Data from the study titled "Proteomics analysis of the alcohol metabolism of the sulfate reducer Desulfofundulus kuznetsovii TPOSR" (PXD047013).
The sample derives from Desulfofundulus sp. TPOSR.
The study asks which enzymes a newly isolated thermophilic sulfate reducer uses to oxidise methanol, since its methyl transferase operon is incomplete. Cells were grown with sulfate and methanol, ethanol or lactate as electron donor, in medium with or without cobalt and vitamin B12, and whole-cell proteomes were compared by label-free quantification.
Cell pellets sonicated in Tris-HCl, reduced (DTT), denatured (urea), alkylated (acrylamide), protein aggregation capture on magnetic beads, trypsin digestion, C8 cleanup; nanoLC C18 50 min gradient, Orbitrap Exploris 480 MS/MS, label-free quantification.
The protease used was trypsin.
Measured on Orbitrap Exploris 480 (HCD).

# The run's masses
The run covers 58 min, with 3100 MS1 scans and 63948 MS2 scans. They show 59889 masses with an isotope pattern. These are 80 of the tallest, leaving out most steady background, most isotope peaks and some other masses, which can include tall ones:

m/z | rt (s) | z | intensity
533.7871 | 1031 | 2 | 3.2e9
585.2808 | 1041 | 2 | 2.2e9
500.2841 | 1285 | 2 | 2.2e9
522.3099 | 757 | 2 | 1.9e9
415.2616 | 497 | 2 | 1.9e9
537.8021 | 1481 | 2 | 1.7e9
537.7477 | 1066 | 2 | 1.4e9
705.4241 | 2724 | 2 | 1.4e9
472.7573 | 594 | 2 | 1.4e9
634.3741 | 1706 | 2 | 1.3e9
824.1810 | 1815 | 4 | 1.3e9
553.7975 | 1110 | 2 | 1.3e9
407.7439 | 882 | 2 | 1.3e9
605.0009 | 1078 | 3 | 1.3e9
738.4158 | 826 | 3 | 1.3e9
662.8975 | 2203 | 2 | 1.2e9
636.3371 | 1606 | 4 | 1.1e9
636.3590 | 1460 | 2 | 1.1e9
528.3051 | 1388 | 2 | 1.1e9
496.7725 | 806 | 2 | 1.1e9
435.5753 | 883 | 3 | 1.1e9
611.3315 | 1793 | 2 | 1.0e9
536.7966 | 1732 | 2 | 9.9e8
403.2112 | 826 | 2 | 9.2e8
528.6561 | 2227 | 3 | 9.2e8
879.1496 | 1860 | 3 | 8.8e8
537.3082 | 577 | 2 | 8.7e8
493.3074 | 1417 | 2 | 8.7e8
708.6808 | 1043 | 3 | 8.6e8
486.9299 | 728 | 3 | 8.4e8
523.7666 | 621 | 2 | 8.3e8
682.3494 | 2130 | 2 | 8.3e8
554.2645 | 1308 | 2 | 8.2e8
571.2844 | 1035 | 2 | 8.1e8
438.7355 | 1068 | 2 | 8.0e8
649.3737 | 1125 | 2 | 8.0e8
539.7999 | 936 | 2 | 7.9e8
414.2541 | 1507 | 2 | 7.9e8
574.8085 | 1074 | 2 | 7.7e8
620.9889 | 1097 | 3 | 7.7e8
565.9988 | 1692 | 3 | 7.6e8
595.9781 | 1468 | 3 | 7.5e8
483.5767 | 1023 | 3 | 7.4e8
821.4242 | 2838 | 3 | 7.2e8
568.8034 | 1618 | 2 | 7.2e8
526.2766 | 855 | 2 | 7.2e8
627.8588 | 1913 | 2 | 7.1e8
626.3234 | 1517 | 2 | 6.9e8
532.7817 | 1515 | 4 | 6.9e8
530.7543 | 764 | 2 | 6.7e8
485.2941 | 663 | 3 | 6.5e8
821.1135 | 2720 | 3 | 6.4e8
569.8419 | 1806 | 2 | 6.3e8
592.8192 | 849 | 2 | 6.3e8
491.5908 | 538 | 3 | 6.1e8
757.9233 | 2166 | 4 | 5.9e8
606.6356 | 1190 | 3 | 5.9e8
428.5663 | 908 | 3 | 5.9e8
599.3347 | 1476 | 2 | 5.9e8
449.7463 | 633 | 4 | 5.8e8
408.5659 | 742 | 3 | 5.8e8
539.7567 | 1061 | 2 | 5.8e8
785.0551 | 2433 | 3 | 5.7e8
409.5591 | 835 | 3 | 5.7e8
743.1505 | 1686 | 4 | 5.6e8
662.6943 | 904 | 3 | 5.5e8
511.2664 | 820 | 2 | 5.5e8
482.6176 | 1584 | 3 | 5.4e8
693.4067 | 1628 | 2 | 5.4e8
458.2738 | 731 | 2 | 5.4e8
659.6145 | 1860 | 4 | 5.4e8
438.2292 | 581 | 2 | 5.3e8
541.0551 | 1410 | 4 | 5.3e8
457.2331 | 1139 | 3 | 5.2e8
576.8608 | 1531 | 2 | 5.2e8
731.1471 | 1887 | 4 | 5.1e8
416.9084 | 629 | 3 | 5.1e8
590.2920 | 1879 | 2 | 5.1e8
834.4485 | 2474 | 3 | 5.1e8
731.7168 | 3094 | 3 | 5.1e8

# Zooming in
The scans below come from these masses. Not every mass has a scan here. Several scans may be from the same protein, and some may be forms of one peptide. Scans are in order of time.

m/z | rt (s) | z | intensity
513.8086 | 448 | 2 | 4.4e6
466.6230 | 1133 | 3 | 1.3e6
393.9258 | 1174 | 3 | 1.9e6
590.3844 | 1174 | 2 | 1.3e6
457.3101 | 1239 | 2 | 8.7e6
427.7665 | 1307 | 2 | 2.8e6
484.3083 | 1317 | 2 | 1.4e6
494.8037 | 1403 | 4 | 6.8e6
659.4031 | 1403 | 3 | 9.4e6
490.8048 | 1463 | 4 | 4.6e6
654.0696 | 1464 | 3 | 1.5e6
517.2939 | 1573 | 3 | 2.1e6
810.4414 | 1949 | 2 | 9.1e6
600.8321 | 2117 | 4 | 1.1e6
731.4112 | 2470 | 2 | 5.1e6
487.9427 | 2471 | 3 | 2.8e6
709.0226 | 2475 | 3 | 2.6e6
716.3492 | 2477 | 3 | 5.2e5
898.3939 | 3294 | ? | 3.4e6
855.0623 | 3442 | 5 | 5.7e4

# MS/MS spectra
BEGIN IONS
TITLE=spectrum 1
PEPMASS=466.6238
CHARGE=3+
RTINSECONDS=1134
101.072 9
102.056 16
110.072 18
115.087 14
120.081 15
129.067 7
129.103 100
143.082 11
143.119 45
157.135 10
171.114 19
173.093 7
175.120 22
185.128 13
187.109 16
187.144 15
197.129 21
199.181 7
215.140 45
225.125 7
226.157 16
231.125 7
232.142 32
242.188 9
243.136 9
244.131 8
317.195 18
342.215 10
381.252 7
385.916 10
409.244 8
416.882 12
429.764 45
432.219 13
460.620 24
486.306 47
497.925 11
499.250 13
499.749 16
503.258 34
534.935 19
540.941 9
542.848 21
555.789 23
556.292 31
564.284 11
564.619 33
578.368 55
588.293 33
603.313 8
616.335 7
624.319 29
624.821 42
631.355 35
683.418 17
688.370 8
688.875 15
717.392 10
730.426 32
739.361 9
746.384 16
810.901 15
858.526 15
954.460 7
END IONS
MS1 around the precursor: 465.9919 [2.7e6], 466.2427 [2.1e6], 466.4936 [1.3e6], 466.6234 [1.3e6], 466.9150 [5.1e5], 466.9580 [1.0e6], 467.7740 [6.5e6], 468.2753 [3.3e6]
Identified fragments: {"y1 +R": 175.120, "y3 +AA": 317.195, "y4 +D": 432.219, "y5 +A": 503.258, "y6 +K": 631.355, "y7 +V": 730.426, "y8 +K": 858.526, "y8++": 429.764, "y9++ +I": 486.306, "y10++ +L": 542.848, "y11++ +A": 578.368, "y11+++": 385.916, "b2 +EL": 243.136, "b2-H2O": 225.125, "b4-H2O": 409.244, "a1": 102.056, "a2": 215.140, "prec-H2O+++": 460.620}
Matches:
1) ELALIKVKADAAR [99%]
Source protein: Acetolactate synthase small subunit (SAMN02745219_02641, A0A1M6JL77, Desulfofundulus thermosubterraneus)

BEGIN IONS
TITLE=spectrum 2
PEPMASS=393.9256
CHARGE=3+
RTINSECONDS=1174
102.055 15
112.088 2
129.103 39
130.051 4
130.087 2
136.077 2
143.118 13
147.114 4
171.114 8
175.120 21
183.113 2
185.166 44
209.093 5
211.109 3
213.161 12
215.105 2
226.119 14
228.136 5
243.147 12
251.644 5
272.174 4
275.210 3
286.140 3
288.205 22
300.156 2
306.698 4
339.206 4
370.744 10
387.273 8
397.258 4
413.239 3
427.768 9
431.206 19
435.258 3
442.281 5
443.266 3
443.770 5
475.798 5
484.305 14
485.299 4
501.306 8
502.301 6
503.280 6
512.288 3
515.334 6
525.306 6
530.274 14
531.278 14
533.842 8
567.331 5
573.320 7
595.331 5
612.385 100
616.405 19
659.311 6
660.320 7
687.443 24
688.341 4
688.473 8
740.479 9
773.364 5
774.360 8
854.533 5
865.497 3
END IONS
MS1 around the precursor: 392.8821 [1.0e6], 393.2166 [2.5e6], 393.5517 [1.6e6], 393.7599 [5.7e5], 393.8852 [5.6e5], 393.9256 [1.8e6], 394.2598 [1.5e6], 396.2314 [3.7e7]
Identified fragments: {"y1 +R": 175.120, "y5": 515.334, "y6 +P": 612.385, "y6++": 306.698, "y7 +K": 740.479, "y7++": 370.744, "y8 +N": 854.533, "y8++": 427.768, "y9++ +L": 484.305, "y10++ +V": 533.842, "b2 +LV": 213.161, "y9-NH3++": 475.798, "a2": 185.166, "imm(R-NH3)": 112.088}
Matches:
1) LVLNKPGVLAR [99%]
Source protein: Acetolactate synthase small subunit (SAMN02745219_02641, A0A1M6JL77, Desulfofundulus thermosubterraneus)

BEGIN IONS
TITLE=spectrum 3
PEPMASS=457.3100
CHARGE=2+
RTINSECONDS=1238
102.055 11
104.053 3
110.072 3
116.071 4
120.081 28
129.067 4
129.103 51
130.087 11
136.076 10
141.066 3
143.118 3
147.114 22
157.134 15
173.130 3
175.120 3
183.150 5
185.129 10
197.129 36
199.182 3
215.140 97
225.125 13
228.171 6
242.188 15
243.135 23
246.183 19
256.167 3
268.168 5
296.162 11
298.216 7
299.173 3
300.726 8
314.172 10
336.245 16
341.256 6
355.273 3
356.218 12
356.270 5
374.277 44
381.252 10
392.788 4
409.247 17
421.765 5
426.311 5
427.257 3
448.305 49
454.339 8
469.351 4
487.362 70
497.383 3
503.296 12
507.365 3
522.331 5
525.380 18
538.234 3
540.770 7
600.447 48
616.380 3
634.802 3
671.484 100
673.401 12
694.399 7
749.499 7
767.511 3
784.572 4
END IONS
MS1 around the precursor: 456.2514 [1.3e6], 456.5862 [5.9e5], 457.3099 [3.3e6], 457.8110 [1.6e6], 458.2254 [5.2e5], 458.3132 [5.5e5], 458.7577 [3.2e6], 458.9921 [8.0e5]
Relative to scan 1, the neutral mass is about 484.24 Da lighter. Recurring here: scan 1's b2. Moved by the same mass, divided by the ion's charge: scan 1's y6 to 147.114 (y1 here), y7 to 246.183 (y2 here), y8 to 374.277 (y3 here), y10++ to 300.726 (y5++ here), y11++ to 336.245 (y6++ here).
Identified fragments: {"y1 +K": 147.114, "y2 +V": 246.183, "y3 +K": 374.277, "y4 +I": 487.362, "y5 +L": 600.447, "y5++": 300.726, "y6 +A": 671.484, "y6++": 336.245, "y7 +L": 784.572, "y7++": 392.788, "b2 +EL": 243.135, "b3 +A": 314.172, "b4 +L": 427.257, "b7 +IKV": 767.511, "y1-H2O": 129.103, "y1-NH3": 130.087, "y2-H2O": 228.171, "y3-H2O": 356.270, "y4-H2O": 469.351, "b2-H2O": 225.125, "b3-H2O": 296.162, "b4-H2O": 409.247, "b5-H2O": 522.331, "b7-H2O": 749.499, "a1": 102.055, "a2": 215.140, "prec-H2O++": 448.305, "int LA-CO": 157.134, "int LA": 185.129, "int IK": 242.188, "int LAL": 298.216, "int IKV": 341.256, "int LIK": 355.273, "int ALIK": 426.311, "int LIKV": 454.339}
Matches:
1) ELALIKVK [99%]
Source protein: Acetolactate synthase small subunit (SAMN02745219_02641, A0A1M6JL77, Desulfofundulus thermosubterraneus)
Probable co-eluting peptide: AGLGIAAVSR (2+, m/z 457.78): b2 129.067, y1 175.120, b4 299.173, y5 503.296, y6 616.380, y7 673.401

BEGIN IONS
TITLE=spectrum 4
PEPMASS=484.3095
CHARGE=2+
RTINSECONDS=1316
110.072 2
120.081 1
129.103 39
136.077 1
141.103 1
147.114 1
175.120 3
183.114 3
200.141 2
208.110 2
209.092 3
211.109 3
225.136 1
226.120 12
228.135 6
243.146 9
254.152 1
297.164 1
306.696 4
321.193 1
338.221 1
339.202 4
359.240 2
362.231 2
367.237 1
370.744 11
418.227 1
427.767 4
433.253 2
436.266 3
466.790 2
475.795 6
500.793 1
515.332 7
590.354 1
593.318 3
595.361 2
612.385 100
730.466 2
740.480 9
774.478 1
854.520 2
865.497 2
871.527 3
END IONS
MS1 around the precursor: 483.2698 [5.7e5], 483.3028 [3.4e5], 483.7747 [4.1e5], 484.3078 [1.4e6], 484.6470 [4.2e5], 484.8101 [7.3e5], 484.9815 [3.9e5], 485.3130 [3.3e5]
Relative to scan 2, this peptide measures about 212.15 Da lighter. The peaks in common include scan 2's y1, y5, y6, y6++, y7, y7++, y8 and y8++.
Identified fragments: {"y1 +R": 175.120, "y3 +LA": 359.240, "y5 +GV": 515.332, "y6 +P": 612.385, "y6++": 306.696, "y7 +K": 740.480, "y7++": 370.744, "y8 +N": 854.520, "y8++": 427.767, "b2 +LN": 228.135, "y6-NH3": 595.361, "y7-NH3++": 362.231, "b2-NH3": 211.109, "b3-H2O": 338.221, "b3-NH3": 339.202, "a2": 200.141, "prec-NH3++": 475.795, "int NK": 243.146, "int PGV": 254.152, "int PGVL": 367.237}
Matches:
1) LNKPGVLAR [99%]
Source protein: Acetolactate synthase small subunit (SAMN02745219_02641, A0A1M6JL77, Desulfofundulus thermosubterraneus)

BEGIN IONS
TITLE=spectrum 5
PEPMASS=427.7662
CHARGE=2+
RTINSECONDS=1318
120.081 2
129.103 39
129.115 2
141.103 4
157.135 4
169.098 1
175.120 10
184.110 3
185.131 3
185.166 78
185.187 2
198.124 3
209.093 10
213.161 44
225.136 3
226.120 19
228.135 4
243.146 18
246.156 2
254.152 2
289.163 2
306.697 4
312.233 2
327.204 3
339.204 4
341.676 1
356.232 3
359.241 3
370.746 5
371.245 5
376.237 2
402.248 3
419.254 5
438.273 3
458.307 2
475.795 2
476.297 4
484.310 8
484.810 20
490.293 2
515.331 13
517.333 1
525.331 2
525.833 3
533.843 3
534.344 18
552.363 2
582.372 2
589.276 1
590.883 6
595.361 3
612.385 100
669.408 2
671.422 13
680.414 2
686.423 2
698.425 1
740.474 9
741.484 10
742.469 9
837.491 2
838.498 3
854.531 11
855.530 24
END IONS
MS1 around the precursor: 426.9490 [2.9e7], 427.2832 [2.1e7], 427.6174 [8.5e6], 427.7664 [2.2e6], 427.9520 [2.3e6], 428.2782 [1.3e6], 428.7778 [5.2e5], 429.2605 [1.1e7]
Against scan 4, this peptide measures about 113.09 Da lighter. Shared peaks include that scan's y1, y3, y5, y6, y6++, y7 and y7++.
Identified fragments: {"y1 +R": 175.120, "y2 +A": 246.156, "y3 +L": 359.241, "y4 +V": 458.307, "y5 +G": 515.331, "y6 +P": 612.385, "y6++": 306.697, "y7 +K": 740.474, "y7++": 370.746, "b2 +NK": 243.146, "b7": 680.414, "y6-NH3": 595.361, "b2-H2O": 225.136, "b2-NH3": 226.120, "prec-NH3++": 419.254, "int PGV": 254.152, "int PGVLA": 438.273, "imm(R)": 129.115}
Matches:
1) NKPGVLAR [99%]
Source protein: Acetolactate synthase small subunit (SAMN02745219_02641, A0A1M6JL77, Desulfofundulus thermosubterraneus)

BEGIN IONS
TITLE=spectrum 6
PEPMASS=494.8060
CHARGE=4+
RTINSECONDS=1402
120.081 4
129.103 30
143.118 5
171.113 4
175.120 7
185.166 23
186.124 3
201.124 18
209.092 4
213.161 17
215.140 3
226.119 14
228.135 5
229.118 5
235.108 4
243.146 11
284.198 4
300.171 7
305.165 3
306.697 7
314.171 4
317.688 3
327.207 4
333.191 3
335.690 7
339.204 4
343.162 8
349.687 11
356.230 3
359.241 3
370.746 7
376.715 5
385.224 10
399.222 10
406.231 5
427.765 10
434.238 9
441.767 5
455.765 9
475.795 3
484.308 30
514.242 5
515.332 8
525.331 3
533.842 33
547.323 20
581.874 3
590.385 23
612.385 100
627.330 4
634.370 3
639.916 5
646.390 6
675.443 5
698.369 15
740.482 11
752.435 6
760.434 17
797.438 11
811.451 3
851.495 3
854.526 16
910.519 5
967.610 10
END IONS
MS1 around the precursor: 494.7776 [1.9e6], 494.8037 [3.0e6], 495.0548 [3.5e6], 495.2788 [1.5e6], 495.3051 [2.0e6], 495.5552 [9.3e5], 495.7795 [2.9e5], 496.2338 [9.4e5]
Relative to scan 2, this peptide measures about 796.44 Da heavier. Shared peaks include that scan's y6, y6++, y7, y7++, y8, y8++, y9++ and y10++.
Identified fragments: {"y1 +R": 175.120, "y3 +LA": 359.241, "y5 +GV": 515.332, "y6 +P": 612.385, "y6++": 306.697, "y7 +K": 740.482, "y7++": 370.746, "y8 +N": 854.526, "y8++": 427.765, "y9 +L": 967.610, "y9++": 484.308, "y10++ +V": 533.842, "y10+++": 356.230, "y11++ +L": 590.385, "y12++ +V": 639.916, "y13++ +A": 675.443, "b4": 514.242, "b5 +L": 627.330, "b5++": 314.171, "b6 +A": 698.369, "b6++": 349.687, "b7 +V": 797.438, "b7++": 399.222, "b8 +L": 910.519, "b8++": 455.765, "y9-NH3++": 475.795, "y10-NH3++": 525.331, "y11-NH3++": 581.874, "b5-H2O++": 305.165, "b6-CH4SO": 634.370, "int AV-CO": 143.118, "int AV": 171.113, "int VL-CO": 185.166, "int VL": 213.161, "int TL": 215.140, "int LN": 228.135, "int NK": 243.146, "int LAV": 284.198, "int VLN": 327.207}
Matches:
1) M(ox)KHTLAVLVLNKPGVLAR [99%]
Source protein: Acetolactate synthase small subunit (SAMN02745219_02641, A0A1M6JL77, Desulfofundulus thermosubterraneus)
Probable co-eluting peptide: DINVLTGTR (2+, m/z 494.78): b2 229.118, y3 333.191, b3 343.162, y4 434.238, y5 547.323, y6 646.390, y7 760.434

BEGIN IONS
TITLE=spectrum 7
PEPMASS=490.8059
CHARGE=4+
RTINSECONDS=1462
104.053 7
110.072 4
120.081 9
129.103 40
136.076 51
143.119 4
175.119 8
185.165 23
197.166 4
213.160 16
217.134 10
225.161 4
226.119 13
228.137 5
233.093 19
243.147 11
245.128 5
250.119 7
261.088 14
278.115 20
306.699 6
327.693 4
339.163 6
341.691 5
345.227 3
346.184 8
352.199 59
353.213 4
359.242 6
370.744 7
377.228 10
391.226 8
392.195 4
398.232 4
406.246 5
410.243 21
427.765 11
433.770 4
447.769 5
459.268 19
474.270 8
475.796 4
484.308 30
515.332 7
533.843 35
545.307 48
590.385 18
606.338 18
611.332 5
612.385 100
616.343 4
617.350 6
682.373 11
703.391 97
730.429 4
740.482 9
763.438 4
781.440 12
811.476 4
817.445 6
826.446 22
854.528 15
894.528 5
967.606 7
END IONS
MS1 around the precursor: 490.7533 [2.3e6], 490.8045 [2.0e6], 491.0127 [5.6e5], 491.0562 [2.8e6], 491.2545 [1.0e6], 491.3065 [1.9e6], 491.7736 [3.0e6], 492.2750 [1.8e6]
Against scan 6, the neutral mass is about 16.00 Da lighter. Recurring here: scan 6's y7, y7++, y8, y8++, y9, y9++, y10++ and y11++. Shifted by that mass, divided by the ion's charge: scan 6's b5 to 611.332, b6 to 682.373, b6++ to 341.691, b7 to 781.440, b7++ to 391.226.
Identified fragments: {"y1 +R": 175.119, "y3 +LA": 359.242, "y5 +GV": 515.332, "y6 +P": 612.385, "y6++": 306.699, "y7 +K": 740.482, "y7++": 370.744, "y8 +N": 854.528, "y8++": 427.765, "y9 +L": 967.606, "y9++": 484.308, "y10++ +V": 533.843, "y11++ +L": 590.385, "b5": 611.332, "b6 +A": 682.373, "b6++": 341.691, "b7 +V": 781.440, "b7++": 391.226, "b8 +L": 894.528, "b8++": 447.769, "y9-NH3++": 475.796, "b7-H2O": 763.438, "int HTL": 352.199, "imm(M)": 104.053, "imm(H)": 110.072}
Matches:
1) MKHTLAVLVLNKPGVLAR [99%]
Source protein: Acetolactate synthase small subunit (SAMN02745219_02641, A0A1M6JL77, Desulfofundulus thermosubterraneus)

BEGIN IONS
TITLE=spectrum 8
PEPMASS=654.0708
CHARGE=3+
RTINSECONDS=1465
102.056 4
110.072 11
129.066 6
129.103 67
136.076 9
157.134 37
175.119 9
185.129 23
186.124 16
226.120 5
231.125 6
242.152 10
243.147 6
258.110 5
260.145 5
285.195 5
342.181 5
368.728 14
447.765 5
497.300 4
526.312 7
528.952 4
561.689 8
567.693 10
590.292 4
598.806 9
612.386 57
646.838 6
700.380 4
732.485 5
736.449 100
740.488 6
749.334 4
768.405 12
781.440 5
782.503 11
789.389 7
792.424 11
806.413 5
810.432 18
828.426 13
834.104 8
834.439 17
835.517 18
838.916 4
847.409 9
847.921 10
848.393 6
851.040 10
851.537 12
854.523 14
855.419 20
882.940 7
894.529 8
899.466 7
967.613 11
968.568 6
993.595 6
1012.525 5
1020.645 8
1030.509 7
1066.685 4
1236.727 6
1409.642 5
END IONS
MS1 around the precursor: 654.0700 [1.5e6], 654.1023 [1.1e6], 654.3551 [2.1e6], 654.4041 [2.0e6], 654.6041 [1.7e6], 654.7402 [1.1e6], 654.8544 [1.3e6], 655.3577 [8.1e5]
Same neutral mass as scan 7, at another charge and at about the same time. Shared peaks include that scan's b7, b8, b8++, y1, y6, y7, y8 and y9.
Identified fragments: {"y1 +R": 175.119, "y6": 612.386, "y7 +K": 740.488, "y8 +N": 854.523, "y9 +L": 967.613, "y10 +V": 1066.685, "y15++": 782.503, "y16++ +H": 851.040, "y16+++": 567.693, "b2 +MK": 260.145, "b7": 781.440, "b8 +L": 894.529, "b8++": 447.765, "b9 +V": 993.595, "b9++": 497.300, "imm(H)": 110.072, "y16++ M+1": 851.537}
Matches:
1) MKHTLAVLVLNKPGVLAR [99%]
Source protein: Acetolactate synthase small subunit (SAMN02745219_02641, A0A1M6JL77, Desulfofundulus thermosubterraneus)

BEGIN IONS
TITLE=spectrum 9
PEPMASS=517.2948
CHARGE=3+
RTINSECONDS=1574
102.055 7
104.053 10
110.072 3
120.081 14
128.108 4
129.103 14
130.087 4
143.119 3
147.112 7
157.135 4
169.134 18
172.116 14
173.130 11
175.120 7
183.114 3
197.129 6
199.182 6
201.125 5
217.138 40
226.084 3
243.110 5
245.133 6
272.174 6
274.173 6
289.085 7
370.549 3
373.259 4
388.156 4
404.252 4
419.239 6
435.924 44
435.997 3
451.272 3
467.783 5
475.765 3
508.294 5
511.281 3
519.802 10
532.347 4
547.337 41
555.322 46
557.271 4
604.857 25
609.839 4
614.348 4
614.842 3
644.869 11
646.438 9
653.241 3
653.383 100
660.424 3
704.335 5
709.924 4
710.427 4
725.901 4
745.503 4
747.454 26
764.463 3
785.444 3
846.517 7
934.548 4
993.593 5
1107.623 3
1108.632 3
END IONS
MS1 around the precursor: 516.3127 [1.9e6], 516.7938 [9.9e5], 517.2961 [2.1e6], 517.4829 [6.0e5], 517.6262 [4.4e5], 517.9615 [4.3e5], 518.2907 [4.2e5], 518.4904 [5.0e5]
Identified fragments: {"y1 +K": 147.112, "y4 +PFR": 547.337, "y4++": 274.173, "y5 +I": 660.424, "y6 +S": 747.454, "y7 +V": 846.517, "y8 +F": 993.593, "y9 +N": 1107.623, "y12++ +TNQ": 725.901, "b2 +VT": 201.125, "b5 +NQN": 557.271, "b6 +F": 704.335, "y1-H2O": 129.103, "y1-NH3": 130.087, "y10-NH3++": 609.839, "b2-H2O": 183.114, "a2": 173.130, "prec-H2O+++": 511.281, "imm(F)": 120.081, "y9 M+1": 1108.632}
Matches:
1) VTNQNFVSIPFRK [90%]
Source protein: Transposase, IS605 OrfB family, central region (SAMN02745219_00708, A0A1M6CPI9, Desulfofundulus thermosubterraneus)

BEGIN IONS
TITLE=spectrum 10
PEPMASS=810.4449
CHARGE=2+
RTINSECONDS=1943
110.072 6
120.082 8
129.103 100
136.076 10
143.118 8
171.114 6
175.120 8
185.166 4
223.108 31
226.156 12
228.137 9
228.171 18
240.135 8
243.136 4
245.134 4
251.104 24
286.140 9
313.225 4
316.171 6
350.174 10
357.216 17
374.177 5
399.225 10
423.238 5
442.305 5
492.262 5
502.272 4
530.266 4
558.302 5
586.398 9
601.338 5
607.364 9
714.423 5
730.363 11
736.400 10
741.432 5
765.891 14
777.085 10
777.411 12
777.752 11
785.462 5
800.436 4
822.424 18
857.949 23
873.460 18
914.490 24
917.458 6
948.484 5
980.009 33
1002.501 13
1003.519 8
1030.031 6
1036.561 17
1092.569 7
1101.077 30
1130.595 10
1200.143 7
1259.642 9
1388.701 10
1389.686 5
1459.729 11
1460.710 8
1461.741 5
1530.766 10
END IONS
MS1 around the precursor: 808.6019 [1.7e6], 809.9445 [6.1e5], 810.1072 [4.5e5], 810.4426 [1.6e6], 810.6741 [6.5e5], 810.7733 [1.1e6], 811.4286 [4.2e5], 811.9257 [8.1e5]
Identified fragments: no assignments
Matches: unassigned

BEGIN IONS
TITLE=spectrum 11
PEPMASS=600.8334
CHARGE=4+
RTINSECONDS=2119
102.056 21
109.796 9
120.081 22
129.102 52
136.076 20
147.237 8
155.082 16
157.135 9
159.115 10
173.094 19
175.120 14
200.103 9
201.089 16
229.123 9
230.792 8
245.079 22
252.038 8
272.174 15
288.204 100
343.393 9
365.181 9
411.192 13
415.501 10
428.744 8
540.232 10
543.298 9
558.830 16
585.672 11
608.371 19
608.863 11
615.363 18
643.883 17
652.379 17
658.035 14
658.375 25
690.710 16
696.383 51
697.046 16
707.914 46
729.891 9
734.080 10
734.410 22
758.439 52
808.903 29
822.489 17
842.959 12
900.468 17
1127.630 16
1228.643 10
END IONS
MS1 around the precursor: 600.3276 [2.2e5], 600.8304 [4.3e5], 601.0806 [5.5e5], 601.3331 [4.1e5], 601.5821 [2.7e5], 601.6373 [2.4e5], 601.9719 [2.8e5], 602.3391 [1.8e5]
Identified fragments: {"y1 +R": 175.120, "y2 +L": 288.204, "y9++": 558.830, "y10++ +V": 608.371, "y11++ +A": 643.883, "y13++ +GA": 707.914, "y14++ +T": 758.439, "y15++ +K": 822.489, "y18+++ +EAQ": 658.035, "y19+++ +D": 696.383, "y20+++ +L": 734.080, "b2 +EA": 201.089, "y21-NH3++": 1127.630, "b4-H2O": 411.192, "b5-H2O": 540.232, "a1": 102.056, "a2": 173.094, "int AQ": 200.103, "int DE": 245.079, "imm(F)": 120.081, "y18+++ M+1": 658.375, "y20+++ M+1": 734.410}
Matches:
1) EALDEAQKTGAAVSFLRLPDLR [98%]
Source protein: Multimeric flavodoxin WrbA (SAMN02745219_00671, A0A1M6CGB7, Desulfofundulus thermosubterraneus)

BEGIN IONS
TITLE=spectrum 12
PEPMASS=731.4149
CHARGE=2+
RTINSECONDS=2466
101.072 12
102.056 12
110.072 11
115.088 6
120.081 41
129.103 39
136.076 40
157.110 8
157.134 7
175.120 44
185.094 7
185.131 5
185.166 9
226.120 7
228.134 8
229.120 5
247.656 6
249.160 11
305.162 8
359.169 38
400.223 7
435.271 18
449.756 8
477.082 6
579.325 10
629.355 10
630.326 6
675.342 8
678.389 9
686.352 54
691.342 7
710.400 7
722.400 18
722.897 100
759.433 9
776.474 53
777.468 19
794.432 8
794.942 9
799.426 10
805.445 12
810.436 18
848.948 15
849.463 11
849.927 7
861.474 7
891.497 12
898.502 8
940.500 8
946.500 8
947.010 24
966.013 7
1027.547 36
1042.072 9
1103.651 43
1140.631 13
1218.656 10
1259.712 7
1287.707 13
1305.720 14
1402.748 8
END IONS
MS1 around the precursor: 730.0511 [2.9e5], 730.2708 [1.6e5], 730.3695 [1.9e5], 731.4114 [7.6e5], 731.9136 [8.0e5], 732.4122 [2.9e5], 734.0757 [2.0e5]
Identified fragments: {"y1 +R": 175.120, "y3 +IF": 435.271, "y6 +IVE": 776.474, "y7 +D": 891.497, "y9 +IV": 1103.651, "y11 +SD": 1305.720, "b3 +RSD": 359.169, "b6 +IVD": 686.352, "b7 +I": 799.426, "b7++": 400.223, "b8 +V": 898.502, "b8++": 449.756, "b9 +E": 1027.547, "b10 +I": 1140.631, "b11 +F": 1287.707, "y1-H2O": 157.110, "y2-NH3": 305.162, "y6-NH3": 759.433, "a11": 1259.712, "prec-H2O++": 722.400, "prec-NH3++": 722.897, "int DI": 229.120, "imm(E)": 102.056, "imm(F)": 120.081}
Matches:
1) RSDIVDIVEIFR [90%]
Source protein: Acetolactate synthase small subunit (SAMN02745219_02641, A0A1M6JL77, Desulfofundulus thermosubterraneus)

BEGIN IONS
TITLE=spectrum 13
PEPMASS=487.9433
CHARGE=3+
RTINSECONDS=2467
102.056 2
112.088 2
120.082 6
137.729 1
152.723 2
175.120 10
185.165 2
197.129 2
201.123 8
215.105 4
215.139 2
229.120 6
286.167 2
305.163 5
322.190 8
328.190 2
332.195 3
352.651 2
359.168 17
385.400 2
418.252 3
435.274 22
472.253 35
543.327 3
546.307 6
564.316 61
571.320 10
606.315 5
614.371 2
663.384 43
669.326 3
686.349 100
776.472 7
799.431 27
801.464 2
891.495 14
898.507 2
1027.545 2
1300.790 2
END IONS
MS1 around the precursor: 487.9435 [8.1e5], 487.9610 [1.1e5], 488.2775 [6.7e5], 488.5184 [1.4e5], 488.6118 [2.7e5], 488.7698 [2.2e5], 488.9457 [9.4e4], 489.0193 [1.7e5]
The same neutral mass as scan 12, in a different charge state and at about the same time. Recurring here: scan 12's b6, b7, b8, b9, y1, y3, y6 and y7.
Identified fragments: {"y1 +R": 175.120, "y2 +F": 322.190, "y3 +I": 435.274, "y4 +E": 564.316, "y5 +V": 663.384, "y5++": 332.195, "y6 +I": 776.472, "y7 +D": 891.495, "b3 +RSD": 359.168, "b4 +I": 472.253, "b5 +V": 571.320, "b5++": 286.167, "b6 +D": 686.349, "b7 +I": 799.431, "b8 +V": 898.507, "b9 +E": 1027.545, "y2-NH3": 305.163, "y3-NH3": 418.252, "y4-H2O": 546.307, "y9-H2O++": 543.327, "b6-NH3": 669.326, "int DI-CO": 201.123, "int VD": 215.105, "int DI": 229.120, "int DIV": 328.190, "imm(E)": 102.056, "imm(R-NH3)": 112.088, "imm(F)": 120.082}
Matches:
1) RSDIVDIVEIFR [99%]
Source protein: Acetolactate synthase small subunit (SAMN02745219_02641, A0A1M6JL77, Desulfofundulus thermosubterraneus)

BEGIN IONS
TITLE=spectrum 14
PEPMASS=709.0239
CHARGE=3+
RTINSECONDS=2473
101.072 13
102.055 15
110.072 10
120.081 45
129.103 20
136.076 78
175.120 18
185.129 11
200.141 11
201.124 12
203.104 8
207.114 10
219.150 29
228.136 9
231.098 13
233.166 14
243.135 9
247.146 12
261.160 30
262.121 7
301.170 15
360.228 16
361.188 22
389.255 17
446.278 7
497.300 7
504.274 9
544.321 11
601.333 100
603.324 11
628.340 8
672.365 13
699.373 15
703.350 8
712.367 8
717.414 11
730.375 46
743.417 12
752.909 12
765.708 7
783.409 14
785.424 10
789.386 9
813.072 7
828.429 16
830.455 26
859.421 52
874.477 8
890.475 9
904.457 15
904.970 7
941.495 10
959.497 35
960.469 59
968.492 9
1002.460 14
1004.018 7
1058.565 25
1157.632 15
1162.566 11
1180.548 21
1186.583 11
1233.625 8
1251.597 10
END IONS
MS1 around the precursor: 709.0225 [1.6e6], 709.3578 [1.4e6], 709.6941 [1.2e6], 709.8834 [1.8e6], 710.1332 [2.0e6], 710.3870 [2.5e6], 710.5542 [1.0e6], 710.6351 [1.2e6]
Identified fragments: {"y1 +R": 175.120, "y3 +IT": 389.255, "y4 +D": 504.274, "y5 +P": 601.333, "y5++": 301.170, "y6 +E": 730.375, "y7 +E": 859.421, "y8 +T": 960.469, "y10 +GY": 1180.548, "y11 +A": 1251.597, "b2 +VF": 247.146, "b3 +N": 361.188, "b5 +IE": 603.324, "b8 +SIA": 874.477, "y6-H2O": 712.367, "b7-H2O": 785.424, "a2": 219.150, "prec-NH3+++": 703.350, "int IA": 185.129, "int NI-CO": 200.141, "int SI": 201.124, "int TE-CO": 203.104, "int NI": 228.136, "int TE": 231.098, "int IE": 243.135, "int FN": 262.121, "imm(E)": 102.055, "imm(F)": 120.081, "imm(Y)": 136.076}
Matches:
1) VFNIESIAAGYTEEPDITR [99%]
Source protein: Acetolactate synthase small subunit (SAMN02745219_02641, A0A1M6JL77, Desulfofundulus thermosubterraneus)

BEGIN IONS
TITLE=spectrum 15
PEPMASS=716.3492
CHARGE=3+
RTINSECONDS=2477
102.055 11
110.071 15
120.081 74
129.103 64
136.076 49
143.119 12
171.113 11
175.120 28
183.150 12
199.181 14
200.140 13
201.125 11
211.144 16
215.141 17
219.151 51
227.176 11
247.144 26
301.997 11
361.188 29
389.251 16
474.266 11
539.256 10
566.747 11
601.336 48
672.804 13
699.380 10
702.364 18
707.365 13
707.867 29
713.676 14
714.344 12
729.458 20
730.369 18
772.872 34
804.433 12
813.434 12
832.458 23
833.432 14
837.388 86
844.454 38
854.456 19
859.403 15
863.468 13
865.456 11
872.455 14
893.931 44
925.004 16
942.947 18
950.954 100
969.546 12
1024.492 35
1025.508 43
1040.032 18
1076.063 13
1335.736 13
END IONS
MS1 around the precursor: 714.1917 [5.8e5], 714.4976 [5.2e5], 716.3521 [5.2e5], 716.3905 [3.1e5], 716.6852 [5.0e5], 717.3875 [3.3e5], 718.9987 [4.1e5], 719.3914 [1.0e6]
Compared with scan 14, this peptide measures about 21.98 Da heavier. Shared peaks include that scan's b2, b3, y1, y3, y5 and y6.
Identified fragments: {"y1 +R": 175.120, "y3 +IT": 389.251, "y5 +PD": 601.336, "y6 +E": 730.369, "y12++": 672.804, "y14++ +SI": 772.872, "y15++ +E": 837.388, "y16++ +I": 893.931, "y17++ +N": 950.954, "y18++ +F": 1024.492, "b2 +VF": 247.144, "b3 +N": 361.188, "b4 +I": 474.266, "a2": 219.151, "int SI": 201.125, "int IT": 215.141, "imm(E)": 102.055, "imm(F)": 120.081, "imm(Y)": 136.076}
Matches:
1) VFNIESIAAGYTEEPDITR with a sodium ion in place of a proton (+21.982 Da) (unlocalised) [90%]
Source protein: Acetolactate synthase small subunit (SAMN02745219_02641, A0A1M6JL77, Desulfofundulus thermosubterraneus)

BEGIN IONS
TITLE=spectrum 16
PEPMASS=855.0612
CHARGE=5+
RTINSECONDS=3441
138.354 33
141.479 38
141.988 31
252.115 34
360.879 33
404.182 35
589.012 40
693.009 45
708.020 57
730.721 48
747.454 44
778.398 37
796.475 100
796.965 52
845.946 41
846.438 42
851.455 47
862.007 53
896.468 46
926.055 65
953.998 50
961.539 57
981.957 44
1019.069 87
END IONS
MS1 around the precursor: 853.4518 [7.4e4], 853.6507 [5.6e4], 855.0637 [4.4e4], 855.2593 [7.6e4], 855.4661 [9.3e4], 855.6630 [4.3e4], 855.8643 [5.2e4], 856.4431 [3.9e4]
Identified fragments: no assignments
Matches: unidentified

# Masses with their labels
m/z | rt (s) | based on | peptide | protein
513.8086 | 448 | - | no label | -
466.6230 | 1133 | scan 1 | ELALIKVKADAAR | Acetolactate synthase small subunit (A0A1M6JL77)
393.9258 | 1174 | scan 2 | LVLNKPGVLAR | Acetolactate synthase small subunit (A0A1M6JL77)
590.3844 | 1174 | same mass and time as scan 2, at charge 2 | LVLNKPGVLAR | Acetolactate synthase small subunit (A0A1M6JL77)
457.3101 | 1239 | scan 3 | ELALIKVK | Acetolactate synthase small subunit (A0A1M6JL77)
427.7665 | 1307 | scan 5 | NKPGVLAR | Acetolactate synthase small subunit (A0A1M6JL77)
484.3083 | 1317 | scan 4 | LNKPGVLAR | Acetolactate synthase small subunit (A0A1M6JL77)
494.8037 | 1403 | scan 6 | M(ox)KHTLAVLVLNKPGVLAR | Acetolactate synthase small subunit (A0A1M6JL77)
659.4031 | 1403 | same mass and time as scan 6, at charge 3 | M(ox)KHTLAVLVLNKPGVLAR | Acetolactate synthase small subunit (A0A1M6JL77)
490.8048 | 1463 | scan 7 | MKHTLAVLVLNKPGVLAR | Acetolactate synthase small subunit (A0A1M6JL77)
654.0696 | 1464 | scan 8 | MKHTLAVLVLNKPGVLAR | Acetolactate synthase small subunit (A0A1M6JL77)
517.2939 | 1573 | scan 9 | VTNQNFVSIPFRK | Transposase, IS605 OrfB family, central region (A0A1M6CPI9)
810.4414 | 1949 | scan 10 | no label | -
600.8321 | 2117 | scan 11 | EALDEAQKTGAAVSFLRLPDLR | Multimeric flavodoxin WrbA (A0A1M6CGB7)
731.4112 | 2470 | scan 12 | RSDIVDIVEIFR | Acetolactate synthase small subunit (A0A1M6JL77)
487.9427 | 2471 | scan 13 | RSDIVDIVEIFR | Acetolactate synthase small subunit (A0A1M6JL77)
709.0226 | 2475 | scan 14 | VFNIESIAAGYTEEPDITR | Acetolactate synthase small subunit (A0A1M6JL77)
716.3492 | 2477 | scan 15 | VFNIESIAAGYTEEPDITR, carrying a sodium ion in place of a proton (+21.982 Da) at an undetermined site | Acetolactate synthase small subunit (A0A1M6JL77)
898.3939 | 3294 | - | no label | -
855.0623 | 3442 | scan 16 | no label | -

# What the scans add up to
- Scans 1, 2, 3, 4, 5, 6, 7, 8, 12, 13, 14 and 15: 8 peptides of Acetolactate synthase small subunit (SAMN02745219_02641, A0A1M6JL77, Desulfofundulus thermosubterraneus). These scans cover residues 1-18, 27-45 and 85-109 of its 167 residues.